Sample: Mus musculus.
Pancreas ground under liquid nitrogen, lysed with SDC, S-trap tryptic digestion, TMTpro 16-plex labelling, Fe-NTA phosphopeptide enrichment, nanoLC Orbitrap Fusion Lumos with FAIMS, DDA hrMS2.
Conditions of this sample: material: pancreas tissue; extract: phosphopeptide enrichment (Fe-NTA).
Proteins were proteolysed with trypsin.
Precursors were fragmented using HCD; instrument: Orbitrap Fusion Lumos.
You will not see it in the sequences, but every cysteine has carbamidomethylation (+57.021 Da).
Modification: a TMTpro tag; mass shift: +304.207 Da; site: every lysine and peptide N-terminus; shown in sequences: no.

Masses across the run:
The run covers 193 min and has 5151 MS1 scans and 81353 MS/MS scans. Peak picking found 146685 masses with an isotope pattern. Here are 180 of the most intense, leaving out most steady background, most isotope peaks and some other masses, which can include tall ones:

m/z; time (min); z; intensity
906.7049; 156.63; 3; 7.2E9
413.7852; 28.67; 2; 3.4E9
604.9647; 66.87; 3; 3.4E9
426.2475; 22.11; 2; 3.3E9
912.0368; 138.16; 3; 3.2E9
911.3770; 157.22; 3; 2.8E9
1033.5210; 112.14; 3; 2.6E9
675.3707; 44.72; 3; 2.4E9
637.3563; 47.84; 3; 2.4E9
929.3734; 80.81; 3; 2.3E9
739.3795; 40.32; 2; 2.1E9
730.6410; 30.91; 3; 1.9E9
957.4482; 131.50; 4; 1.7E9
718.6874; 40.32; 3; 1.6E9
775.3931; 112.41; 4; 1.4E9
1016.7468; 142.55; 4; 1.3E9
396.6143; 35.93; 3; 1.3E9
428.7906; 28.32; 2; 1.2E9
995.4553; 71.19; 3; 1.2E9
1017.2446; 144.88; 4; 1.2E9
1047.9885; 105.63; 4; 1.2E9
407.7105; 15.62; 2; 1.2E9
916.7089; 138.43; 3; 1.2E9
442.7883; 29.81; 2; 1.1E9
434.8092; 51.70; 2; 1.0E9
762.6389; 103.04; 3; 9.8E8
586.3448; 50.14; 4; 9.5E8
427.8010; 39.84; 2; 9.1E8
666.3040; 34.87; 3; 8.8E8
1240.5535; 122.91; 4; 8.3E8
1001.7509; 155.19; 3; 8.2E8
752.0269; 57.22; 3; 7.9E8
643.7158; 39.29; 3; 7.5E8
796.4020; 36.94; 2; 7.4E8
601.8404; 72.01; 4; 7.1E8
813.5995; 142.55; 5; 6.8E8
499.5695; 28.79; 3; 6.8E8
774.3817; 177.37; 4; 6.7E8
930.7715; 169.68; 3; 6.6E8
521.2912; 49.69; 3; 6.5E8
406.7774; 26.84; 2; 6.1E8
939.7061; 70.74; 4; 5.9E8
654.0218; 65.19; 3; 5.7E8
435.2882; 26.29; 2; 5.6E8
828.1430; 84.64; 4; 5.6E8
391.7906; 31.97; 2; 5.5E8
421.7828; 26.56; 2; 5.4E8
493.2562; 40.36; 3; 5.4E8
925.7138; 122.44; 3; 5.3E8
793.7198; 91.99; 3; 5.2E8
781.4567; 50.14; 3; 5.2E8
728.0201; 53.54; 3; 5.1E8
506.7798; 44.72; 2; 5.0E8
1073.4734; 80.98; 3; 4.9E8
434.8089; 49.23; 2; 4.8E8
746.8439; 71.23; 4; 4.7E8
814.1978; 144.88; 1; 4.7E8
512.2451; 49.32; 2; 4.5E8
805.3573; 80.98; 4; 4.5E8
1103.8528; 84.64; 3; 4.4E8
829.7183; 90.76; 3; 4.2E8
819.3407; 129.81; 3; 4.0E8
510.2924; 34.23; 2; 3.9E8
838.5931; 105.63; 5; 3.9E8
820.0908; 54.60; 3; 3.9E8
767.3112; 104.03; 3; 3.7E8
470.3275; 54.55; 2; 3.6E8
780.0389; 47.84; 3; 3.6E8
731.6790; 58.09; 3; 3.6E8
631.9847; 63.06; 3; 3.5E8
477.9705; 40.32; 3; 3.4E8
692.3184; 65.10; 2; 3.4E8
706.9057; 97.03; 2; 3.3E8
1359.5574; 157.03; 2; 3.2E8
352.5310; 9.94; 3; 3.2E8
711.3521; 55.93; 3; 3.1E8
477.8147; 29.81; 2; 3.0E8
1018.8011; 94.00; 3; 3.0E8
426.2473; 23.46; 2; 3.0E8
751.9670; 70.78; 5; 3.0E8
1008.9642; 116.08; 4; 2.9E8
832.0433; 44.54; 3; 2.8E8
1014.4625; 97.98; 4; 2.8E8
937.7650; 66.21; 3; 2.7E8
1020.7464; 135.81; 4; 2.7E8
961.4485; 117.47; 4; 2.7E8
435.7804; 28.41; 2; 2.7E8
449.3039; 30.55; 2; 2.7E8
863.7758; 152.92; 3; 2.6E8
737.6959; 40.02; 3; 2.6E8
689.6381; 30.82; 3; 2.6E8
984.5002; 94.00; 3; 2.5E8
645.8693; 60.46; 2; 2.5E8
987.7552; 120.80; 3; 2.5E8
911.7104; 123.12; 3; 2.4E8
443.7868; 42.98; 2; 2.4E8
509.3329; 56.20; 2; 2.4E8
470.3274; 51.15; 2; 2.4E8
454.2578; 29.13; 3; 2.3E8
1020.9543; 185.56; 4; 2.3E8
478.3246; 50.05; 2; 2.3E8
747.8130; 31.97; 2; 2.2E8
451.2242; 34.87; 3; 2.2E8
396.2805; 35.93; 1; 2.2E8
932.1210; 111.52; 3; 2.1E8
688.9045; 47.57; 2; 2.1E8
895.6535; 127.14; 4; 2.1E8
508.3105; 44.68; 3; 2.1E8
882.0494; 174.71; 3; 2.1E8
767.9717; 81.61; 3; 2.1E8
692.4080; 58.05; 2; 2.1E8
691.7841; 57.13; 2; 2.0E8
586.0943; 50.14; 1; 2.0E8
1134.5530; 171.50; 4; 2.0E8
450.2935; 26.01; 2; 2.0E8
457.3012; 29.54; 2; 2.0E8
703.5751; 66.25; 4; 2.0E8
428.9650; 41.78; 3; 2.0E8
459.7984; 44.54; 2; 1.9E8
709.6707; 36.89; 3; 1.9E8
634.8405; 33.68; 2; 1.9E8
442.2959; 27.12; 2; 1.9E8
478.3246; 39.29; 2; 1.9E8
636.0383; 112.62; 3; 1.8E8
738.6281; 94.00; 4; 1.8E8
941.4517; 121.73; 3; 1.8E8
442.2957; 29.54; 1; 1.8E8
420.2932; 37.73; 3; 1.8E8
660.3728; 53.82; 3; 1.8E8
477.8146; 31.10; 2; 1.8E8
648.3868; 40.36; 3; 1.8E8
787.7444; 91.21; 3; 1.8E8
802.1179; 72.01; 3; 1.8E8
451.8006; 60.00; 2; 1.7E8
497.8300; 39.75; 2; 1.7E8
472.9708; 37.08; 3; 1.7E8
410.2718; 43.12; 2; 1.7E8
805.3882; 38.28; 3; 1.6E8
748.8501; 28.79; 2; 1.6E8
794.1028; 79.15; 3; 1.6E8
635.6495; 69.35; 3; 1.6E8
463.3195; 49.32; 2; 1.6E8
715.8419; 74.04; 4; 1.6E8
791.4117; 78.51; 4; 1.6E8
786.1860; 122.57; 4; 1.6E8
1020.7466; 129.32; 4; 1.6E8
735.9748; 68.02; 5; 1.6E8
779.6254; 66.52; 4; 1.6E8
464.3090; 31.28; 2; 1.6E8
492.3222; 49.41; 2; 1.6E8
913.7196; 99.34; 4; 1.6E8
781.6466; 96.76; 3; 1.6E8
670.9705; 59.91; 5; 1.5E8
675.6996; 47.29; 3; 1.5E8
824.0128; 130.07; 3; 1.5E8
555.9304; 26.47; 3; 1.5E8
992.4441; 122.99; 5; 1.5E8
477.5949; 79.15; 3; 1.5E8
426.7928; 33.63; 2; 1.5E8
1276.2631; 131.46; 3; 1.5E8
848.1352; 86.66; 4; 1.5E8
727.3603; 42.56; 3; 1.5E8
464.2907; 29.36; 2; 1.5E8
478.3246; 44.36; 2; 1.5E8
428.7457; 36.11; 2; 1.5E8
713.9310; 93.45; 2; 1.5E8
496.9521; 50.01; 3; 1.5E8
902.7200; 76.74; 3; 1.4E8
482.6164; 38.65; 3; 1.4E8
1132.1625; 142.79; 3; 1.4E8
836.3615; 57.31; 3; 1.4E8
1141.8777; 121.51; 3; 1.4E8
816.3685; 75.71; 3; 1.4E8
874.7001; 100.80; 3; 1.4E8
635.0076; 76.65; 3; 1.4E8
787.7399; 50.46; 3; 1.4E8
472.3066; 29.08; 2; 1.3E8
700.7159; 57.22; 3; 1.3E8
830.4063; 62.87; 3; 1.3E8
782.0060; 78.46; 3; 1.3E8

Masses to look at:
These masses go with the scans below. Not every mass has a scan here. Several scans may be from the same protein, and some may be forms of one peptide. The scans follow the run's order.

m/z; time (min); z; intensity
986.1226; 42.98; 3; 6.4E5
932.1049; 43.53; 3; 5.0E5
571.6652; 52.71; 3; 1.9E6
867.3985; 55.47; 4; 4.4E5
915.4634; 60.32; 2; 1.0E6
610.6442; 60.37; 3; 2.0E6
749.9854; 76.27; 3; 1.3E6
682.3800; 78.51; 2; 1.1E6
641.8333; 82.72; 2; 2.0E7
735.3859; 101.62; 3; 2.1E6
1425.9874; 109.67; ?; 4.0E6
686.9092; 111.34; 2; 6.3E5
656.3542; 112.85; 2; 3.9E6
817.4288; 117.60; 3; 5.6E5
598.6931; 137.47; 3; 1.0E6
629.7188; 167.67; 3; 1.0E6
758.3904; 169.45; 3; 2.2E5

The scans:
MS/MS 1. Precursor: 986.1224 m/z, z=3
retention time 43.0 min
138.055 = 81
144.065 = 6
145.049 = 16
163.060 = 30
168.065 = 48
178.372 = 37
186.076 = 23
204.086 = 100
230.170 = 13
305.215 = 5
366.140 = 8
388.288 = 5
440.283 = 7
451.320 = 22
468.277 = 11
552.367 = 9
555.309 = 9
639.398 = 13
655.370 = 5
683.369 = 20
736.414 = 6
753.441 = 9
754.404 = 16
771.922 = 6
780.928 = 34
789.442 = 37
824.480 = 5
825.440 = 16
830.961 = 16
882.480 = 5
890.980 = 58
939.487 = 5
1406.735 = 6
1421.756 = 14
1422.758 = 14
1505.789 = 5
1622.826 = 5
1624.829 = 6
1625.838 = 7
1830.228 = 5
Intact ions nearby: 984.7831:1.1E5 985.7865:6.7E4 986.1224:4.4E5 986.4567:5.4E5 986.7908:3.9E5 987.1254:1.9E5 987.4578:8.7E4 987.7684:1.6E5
Best hit: YSQAAN(HexNAc2Hex6)STK (confidence 90%)
Annotation: 451.320 y_1+, 552.367 y_2+, 639.398 y_3+, 753.441 y_4+, 824.480 y_5+, 468.277 b_1+, 555.309 b_2+, 683.369 b_3+, 754.404 b_4+, 825.440 b_5+, 939.487 b_6+, 736.414 y_4-NH3+, 440.283 a_1+, 655.370 a_3+, 138.055 ox HexNAc fragment, 144.065 ox HexNAc fragment, 168.065 ox HexNAc-2H2O, 186.076 ox HexNAc-H2O, 204.086 ox HexNAc, 366.140 ox HexHexNAc, 789.442 Y0++, 890.980 Y1++, 305.215 whole tag

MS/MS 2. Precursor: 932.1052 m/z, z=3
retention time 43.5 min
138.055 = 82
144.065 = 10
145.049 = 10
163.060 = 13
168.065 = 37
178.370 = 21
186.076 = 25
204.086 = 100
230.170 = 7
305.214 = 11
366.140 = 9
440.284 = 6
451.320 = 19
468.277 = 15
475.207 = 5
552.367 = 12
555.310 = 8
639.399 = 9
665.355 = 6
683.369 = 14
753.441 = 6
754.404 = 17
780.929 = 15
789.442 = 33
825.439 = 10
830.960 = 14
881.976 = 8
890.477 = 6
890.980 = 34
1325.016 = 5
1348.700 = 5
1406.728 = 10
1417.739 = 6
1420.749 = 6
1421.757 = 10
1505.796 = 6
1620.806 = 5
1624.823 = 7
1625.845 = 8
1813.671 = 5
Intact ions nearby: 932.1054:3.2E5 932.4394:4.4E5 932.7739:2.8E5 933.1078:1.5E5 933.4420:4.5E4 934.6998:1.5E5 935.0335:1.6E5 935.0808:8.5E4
Best hit: YSQAAN(HexNAc2Hex5)STK (confidence 90%)
Annotation: 451.320 y_1+, 552.367 y_2+, 639.399 y_3+, 753.441 y_4+, 468.277 b_1+, 555.310 b_2+, 683.369 b_3+, 754.404 b_4+, 825.439 b_5+, 665.355 b_3-H2O+, 440.284 a_1+, 138.055 ox HexNAc fragment, 144.065 ox HexNAc fragment, 168.065 ox HexNAc-2H2O, 186.076 ox HexNAc-H2O, 204.086 ox HexNAc, 366.140 ox HexHexNAc, 789.442 Y0++, 890.980 Y1++, 305.214 whole tag

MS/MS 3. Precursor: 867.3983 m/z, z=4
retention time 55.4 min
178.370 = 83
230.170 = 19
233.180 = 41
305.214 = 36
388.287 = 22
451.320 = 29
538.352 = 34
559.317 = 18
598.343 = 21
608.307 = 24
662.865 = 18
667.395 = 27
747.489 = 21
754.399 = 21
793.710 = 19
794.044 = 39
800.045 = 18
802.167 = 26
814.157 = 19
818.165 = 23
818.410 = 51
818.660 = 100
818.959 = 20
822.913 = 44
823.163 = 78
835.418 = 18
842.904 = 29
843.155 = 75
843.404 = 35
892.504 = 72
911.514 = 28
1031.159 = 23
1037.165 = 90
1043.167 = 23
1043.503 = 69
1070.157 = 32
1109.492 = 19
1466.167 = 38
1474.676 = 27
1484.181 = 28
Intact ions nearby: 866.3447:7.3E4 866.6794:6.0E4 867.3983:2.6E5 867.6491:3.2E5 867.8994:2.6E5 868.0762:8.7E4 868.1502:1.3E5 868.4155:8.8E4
Best hit: EKAEEEGGS(ph)EEEGSDRS(ph)PQESK (confidence 85%); or EKAEEEGGSEEEGS(ph)DRS(ph)PQESK (confidence 5%)
The site of the modification is ambiguous.
Annotation (first sequence): 451.320 y_1+, 538.352 y_2+, 667.395 y_3+, 892.504 y_5+, 608.307 y_7++, 1474.676 y_10+, 598.343 b_5++, 662.865 b_6++, 559.317 y_7-H3PO4++, 754.399 b_9-H3PO4++, 842.904 p-H3PO4++++, 305.214 whole tag, 843.155 p-H3PO4++++ isotope, 843.404 p-H3PO4++++ 2nd isotope

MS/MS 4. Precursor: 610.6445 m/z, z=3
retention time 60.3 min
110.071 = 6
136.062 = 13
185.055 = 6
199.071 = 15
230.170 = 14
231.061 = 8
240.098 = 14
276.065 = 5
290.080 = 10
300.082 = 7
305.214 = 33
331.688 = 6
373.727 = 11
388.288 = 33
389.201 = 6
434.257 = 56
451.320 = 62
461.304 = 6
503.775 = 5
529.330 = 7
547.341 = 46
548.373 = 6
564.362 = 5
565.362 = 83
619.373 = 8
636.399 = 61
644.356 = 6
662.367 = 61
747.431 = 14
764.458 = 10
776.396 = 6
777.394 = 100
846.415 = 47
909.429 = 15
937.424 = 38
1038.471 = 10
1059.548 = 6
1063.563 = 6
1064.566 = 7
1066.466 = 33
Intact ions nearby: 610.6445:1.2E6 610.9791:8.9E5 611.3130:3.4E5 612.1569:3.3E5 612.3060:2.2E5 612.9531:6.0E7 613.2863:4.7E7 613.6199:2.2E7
Best hit: ELDDCEQANK (confidence 99%)
Annotation: 451.320 y_1+, 565.362 y_2+, 636.399 y_3+, 764.458 y_4+, 434.257 b_1+, 547.341 b_2+, 662.367 b_3+, 777.394 b_4+, 937.424 b_5+, 1066.466 b_6+, 619.373 y_3-NH3+, 747.431 y_4-NH3+, 529.330 b_2-H2O+, 644.356 b_3-H2O+, 909.429 a_5+, 1038.471 a_6+, 231.061 internal DD, 276.065 internal DC, 290.080 internal CE, 305.214 whole tag

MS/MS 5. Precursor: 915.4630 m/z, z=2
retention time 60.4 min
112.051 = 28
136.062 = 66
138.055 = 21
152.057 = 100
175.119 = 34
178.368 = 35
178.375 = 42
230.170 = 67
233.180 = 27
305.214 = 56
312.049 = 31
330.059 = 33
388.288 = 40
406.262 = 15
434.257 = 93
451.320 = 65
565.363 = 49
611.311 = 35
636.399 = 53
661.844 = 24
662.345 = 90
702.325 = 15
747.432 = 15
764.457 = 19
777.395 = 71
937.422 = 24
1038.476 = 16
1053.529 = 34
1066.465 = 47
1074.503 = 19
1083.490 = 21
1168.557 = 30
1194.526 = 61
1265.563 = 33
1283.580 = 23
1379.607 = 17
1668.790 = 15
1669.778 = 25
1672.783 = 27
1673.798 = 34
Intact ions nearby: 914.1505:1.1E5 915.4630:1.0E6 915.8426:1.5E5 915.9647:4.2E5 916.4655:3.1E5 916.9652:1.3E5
The same neutral mass as scan 4, at another charge and at about the same time. The peaks in common include scan 4's b_1+, b_4+, b_5+, b_6+, y_1+, y_2+, y_3+ and y_4+.
Best hit: ELDDCEQANK (confidence 99%)
Annotation: 451.320 y_1+, 565.363 y_2+, 636.399 y_3+, 764.457 y_4+, 1053.529 y_6+, 1168.557 y_7+, 1283.580 y_8+, 434.257 b_1+, 777.395 b_4+, 937.422 b_5+, 1066.465 b_6+, 1194.526 b_7+, 1265.563 b_8+, 1379.607 b_9+, 747.432 y_4-NH3+, 406.262 a_1+, 1038.476 a_6+, 305.214 whole tag

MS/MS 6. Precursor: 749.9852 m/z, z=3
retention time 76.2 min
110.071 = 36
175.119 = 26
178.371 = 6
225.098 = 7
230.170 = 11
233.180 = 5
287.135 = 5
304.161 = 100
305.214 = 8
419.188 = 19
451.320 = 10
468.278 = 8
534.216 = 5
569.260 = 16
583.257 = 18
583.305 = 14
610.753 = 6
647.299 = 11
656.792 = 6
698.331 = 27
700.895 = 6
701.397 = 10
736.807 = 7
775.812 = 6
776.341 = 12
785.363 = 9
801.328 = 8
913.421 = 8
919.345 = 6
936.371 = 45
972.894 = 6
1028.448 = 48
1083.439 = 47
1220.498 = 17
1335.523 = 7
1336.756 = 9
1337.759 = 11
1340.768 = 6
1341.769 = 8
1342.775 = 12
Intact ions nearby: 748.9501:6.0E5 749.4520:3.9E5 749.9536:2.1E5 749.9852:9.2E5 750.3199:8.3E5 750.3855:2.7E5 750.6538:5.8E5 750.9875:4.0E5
Best hit: YDDSQDHFCELDDER (confidence 99%)
Annotation: 175.119 y_1+, 304.161 y_2+, 419.188 y_3+, 534.216 y_4+, 647.299 y_5+, 776.341 y_6+, 936.371 y_7+, 1083.439 y_8+, 1220.498 y_9+, 610.753 y_9++, 1335.523 y_10+, 775.812 y_12++, 468.278 b_1+, 583.305 b_2+, 698.331 b_3+, 785.363 b_4+, 913.421 b_5+, 1028.448 b_6+, 583.257 b_7++, 656.792 b_8++, 736.807 b_9++, 801.328 b_10++, 972.894 b_13++, 287.135 y_2-NH3+, 919.345 y_7-NH3+, 110.071 H immonium, 305.214 whole tag

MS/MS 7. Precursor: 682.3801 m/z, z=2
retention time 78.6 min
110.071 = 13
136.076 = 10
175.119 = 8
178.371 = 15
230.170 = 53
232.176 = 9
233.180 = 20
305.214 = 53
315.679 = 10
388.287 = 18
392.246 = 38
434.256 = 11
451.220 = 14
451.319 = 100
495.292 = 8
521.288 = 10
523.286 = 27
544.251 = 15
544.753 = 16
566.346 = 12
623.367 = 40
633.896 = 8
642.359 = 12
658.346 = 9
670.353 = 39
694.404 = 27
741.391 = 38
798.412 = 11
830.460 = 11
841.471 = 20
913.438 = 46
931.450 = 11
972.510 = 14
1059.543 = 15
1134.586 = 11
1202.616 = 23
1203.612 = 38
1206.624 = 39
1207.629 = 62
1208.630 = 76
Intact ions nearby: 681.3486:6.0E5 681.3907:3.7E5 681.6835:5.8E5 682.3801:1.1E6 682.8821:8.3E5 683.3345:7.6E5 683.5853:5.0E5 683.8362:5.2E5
Best hit: SMFAGDK (confidence 99%)
Annotation: 451.319 y_1+, 566.346 y_2+, 623.367 y_3+, 694.404 y_4+, 841.471 y_5+, 972.510 y_6+, 392.246 b_1+, 523.286 b_2+, 670.353 b_3+, 741.391 b_4+, 798.412 b_5+, 913.438 b_6+, 495.292 a_2+, 642.359 a_3+, 305.214 whole tag

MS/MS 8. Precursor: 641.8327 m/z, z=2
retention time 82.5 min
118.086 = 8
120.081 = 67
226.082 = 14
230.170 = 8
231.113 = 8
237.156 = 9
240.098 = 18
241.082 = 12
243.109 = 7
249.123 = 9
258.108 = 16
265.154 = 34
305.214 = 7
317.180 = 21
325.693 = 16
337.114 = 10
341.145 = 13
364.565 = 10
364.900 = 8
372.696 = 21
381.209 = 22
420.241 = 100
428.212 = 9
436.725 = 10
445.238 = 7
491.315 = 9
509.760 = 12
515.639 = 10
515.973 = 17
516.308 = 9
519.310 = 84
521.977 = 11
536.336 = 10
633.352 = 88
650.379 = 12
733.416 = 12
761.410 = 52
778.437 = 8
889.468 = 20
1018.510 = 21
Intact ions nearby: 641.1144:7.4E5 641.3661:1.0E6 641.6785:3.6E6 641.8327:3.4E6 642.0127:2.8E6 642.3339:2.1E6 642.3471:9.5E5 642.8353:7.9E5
Best hit: DVNQQEFV (confidence 99%)
Annotation: 118.086 y_1+, 265.154 y_2+, 420.241 b_1+, 519.310 b_2+, 633.352 b_3+, 761.410 b_4+, 889.468 b_5+, 1018.510 b_6+, 491.315 a_2+, 733.416 a_4+, 240.098 internal QE-H2O, 243.109 internal NQ, 258.108 internal QE, 120.081 F immonium, 305.214 whole tag

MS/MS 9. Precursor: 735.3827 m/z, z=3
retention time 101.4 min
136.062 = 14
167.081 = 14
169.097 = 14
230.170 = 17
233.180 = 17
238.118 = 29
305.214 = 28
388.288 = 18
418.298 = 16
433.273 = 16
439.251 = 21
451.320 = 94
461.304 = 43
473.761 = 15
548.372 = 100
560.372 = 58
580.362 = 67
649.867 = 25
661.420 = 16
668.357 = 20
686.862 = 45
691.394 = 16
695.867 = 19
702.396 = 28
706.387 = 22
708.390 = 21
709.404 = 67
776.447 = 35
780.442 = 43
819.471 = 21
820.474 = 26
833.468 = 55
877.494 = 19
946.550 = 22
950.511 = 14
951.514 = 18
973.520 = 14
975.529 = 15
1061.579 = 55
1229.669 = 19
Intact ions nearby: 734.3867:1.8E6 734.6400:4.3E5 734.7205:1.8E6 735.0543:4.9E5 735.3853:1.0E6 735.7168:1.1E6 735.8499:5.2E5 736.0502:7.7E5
Best hit: GVVT(ph)N(deam)GLDVSPAEEK (confidence 75%)
Annotation: 451.320 y_1+, 580.362 y_2+, 709.404 y_3+, 780.442 y_4+, 877.494 y_5+, 439.251 y_5++, 461.304 b_2+, 560.372 b_3+, 691.394 y_3-H2O+, 473.761 y_6-H2O++, 1229.669 b_10-H3PO4+, 305.214 whole tag

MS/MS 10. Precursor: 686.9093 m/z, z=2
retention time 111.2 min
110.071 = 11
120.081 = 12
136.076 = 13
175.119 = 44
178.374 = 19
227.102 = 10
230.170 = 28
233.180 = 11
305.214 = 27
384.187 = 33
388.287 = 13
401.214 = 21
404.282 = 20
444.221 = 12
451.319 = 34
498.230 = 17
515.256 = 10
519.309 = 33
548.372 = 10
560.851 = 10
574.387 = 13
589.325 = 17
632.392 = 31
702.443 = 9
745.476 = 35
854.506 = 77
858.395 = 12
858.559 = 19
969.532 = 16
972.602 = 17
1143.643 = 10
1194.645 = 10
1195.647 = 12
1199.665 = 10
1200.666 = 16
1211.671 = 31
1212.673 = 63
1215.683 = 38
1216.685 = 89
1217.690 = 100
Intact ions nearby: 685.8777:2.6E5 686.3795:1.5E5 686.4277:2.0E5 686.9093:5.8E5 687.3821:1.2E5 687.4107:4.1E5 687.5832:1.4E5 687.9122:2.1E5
Best hit: VDLLLNPER (confidence 99%)
Annotation: 175.119 y_1+, 401.214 y_3+, 515.256 y_4+, 854.506 y_7+, 969.532 y_8+, 404.282 b_1+, 519.309 b_2+, 632.392 b_3+, 745.476 b_4+, 858.559 b_5+, 972.602 b_6+, 384.187 y_3-NH3+, 498.230 y_4-NH3+, 305.214 whole tag

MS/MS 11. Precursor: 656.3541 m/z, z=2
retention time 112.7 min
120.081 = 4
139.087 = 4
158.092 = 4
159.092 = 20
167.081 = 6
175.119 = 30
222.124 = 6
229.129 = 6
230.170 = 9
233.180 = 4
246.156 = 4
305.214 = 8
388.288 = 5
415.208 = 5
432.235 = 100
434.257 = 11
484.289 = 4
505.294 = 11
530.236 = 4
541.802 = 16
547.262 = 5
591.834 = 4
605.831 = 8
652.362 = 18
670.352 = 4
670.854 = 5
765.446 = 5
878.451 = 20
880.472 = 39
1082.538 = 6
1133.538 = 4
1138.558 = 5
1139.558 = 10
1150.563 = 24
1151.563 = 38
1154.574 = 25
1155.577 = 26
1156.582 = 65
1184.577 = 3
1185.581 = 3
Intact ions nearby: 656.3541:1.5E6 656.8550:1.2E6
Best hit: EAFIDWAR (confidence 99%)
Annotation: 175.119 y_1+, 246.156 y_2+, 432.235 y_3+, 547.262 y_4+, 878.451 y_7+, 434.257 b_1+, 505.294 b_2+, 652.362 b_3+, 765.446 b_4+, 880.472 b_5+, 158.092 y_1-NH3+, 229.129 y_2-NH3+, 415.208 y_3-NH3+, 530.236 y_4-NH3+, 120.081 F immonium, 159.092 W immonium, 305.214 whole tag

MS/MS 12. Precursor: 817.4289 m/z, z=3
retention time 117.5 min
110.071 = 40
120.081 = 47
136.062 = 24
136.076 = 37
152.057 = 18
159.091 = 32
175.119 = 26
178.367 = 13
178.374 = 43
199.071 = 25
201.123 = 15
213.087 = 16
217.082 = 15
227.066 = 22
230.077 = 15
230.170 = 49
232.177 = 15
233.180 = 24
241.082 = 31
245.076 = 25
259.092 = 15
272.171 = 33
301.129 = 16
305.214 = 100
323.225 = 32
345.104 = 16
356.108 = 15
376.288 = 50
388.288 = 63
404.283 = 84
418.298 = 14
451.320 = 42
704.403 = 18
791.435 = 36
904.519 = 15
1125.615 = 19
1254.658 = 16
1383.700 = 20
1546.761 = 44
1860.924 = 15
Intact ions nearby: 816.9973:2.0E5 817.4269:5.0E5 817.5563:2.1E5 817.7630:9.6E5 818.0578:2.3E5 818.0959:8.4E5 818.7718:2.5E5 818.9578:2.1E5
Best hit: VWNSIYEENCFKPR (confidence 99%)
Annotation: 175.119 y_1+, 272.171 y_2+, 1125.615 y_6+, 1254.658 y_7+, 1383.700 y_8+, 1546.761 y_9+, 1860.924 y_12+, 404.283 b_1+, 704.403 b_3+, 791.435 b_4+, 904.519 b_5+, 376.288 a_1+, 201.123 internal SI, 241.082 internal EE-H2O, 259.092 internal EE, 301.129 internal WN, 120.081 F immonium, 136.076 Y immonium, 159.091 W immonium, 305.214 whole tag

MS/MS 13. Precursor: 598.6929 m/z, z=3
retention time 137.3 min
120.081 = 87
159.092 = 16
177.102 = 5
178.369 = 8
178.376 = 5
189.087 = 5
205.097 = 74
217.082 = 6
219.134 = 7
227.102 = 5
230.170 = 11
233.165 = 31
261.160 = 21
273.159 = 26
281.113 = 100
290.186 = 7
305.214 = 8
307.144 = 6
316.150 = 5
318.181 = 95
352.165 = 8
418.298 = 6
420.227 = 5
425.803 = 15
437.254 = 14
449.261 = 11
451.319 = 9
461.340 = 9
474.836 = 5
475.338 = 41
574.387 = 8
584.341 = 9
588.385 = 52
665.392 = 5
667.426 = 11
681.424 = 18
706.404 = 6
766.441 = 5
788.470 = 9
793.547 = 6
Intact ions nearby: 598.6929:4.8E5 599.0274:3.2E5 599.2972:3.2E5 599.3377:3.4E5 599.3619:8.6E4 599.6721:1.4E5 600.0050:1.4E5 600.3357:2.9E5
Best hit: LKVPEWVDTV (confidence 99%)
Annotation: 219.134 y_2+, 418.298 b_1+, 425.803 b_2++, 475.338 b_3++, 588.385 b_5++, 681.424 b_6++, 788.470 b_8++, 316.150 y_3-H2O+, 159.092 W immonium, 305.214 whole tag

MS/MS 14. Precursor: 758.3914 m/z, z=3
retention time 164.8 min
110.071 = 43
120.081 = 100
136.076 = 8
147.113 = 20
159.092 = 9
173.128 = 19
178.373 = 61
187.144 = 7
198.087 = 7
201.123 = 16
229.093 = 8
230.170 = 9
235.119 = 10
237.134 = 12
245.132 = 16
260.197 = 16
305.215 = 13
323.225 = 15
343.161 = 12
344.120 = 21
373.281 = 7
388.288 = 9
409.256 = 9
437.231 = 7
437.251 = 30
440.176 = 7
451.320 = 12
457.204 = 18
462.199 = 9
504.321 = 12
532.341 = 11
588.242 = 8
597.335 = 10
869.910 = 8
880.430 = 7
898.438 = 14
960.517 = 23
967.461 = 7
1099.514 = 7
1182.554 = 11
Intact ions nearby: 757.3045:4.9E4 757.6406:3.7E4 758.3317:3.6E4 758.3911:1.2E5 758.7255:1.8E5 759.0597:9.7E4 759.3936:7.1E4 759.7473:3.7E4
Best hit: no reliable match

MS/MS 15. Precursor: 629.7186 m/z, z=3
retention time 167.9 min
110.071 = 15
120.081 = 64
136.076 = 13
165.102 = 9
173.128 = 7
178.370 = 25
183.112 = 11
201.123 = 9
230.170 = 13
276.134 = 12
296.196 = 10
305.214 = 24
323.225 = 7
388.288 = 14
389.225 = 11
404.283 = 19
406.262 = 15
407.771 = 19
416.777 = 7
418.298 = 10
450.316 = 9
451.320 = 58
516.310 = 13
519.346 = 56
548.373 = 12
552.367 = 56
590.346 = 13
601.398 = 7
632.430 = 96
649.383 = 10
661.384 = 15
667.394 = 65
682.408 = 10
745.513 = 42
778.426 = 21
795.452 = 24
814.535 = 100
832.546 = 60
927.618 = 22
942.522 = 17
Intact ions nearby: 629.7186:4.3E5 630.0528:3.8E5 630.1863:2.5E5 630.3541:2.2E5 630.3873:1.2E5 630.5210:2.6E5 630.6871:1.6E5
Best hit: TLLLSIFQDTK (confidence 99%)
Annotation: 451.320 y_1+, 552.367 y_2+, 667.394 y_3+, 795.452 y_4+, 942.522 y_5+, 406.262 b_1+, 519.346 b_2+, 632.430 b_3+, 745.513 b_4+, 832.546 b_5+, 649.383 y_3-H2O+, 778.426 y_4-NH3+, 389.225 y_4-H2O++, 814.535 b_5-H2O+, 927.618 b_6-H2O+, 173.128 internal LS-CO, 183.112 internal LS-H2O, 201.123 internal LS, 276.134 internal FQ, 120.081 F immonium, 305.214 whole tag

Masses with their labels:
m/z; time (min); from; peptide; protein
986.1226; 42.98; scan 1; YSQAAN(HexNAc2Hex6)STK; Ero1b
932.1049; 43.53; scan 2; YSQAAN(HexNAc2Hex5)STK; Ero1b
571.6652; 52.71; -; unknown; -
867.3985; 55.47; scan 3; EKAEEEGGS(ph)EEEGSDRS(ph)PQESK (site uncertain); Nefm
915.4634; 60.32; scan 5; ELDDCEQANK; Ero1b
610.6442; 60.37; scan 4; ELDDCEQANK; Ero1b
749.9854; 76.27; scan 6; YDDSQDHFCELDDER; Ero1b
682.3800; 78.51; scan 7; SMFAGDK; Ero1b
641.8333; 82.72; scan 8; DVNQQEFV; Rps19
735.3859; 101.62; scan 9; GVVT(ph)N(deam)GLDVSPAEEK (uncertain); Nefm, if the peptide is right
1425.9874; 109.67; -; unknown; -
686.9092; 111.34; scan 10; VDLLLNPER; Ero1b (or a close relative)
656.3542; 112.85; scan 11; EAFIDWAR; Ero1b
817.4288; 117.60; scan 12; VWNSIYEENCFKPR; Ero1b
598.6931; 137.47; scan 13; LKVPEWVDTV; Rps19
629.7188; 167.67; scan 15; TLLLSIFQDTK; Ero1b
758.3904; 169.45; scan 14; unknown; -

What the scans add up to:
- Scans 1, 2, 4, 5, 6, 7, 10, 11, 12 and 15: 8 peptides of ERO1-like protein beta (Ero1b, Q8R2E9). These scans cover residues 117-135, 149-171, 178-186, 198-211, 341-351 and 361-367 of its 467 residues. 1 of the peptides could also come from a close relative.
- Scans 8 and 13: 2 peptides of Small ribosomal subunit protein eS19 (Rps19, Q9CZX8). These scans cover residues 8-15 and 28-37 of its 145 residues.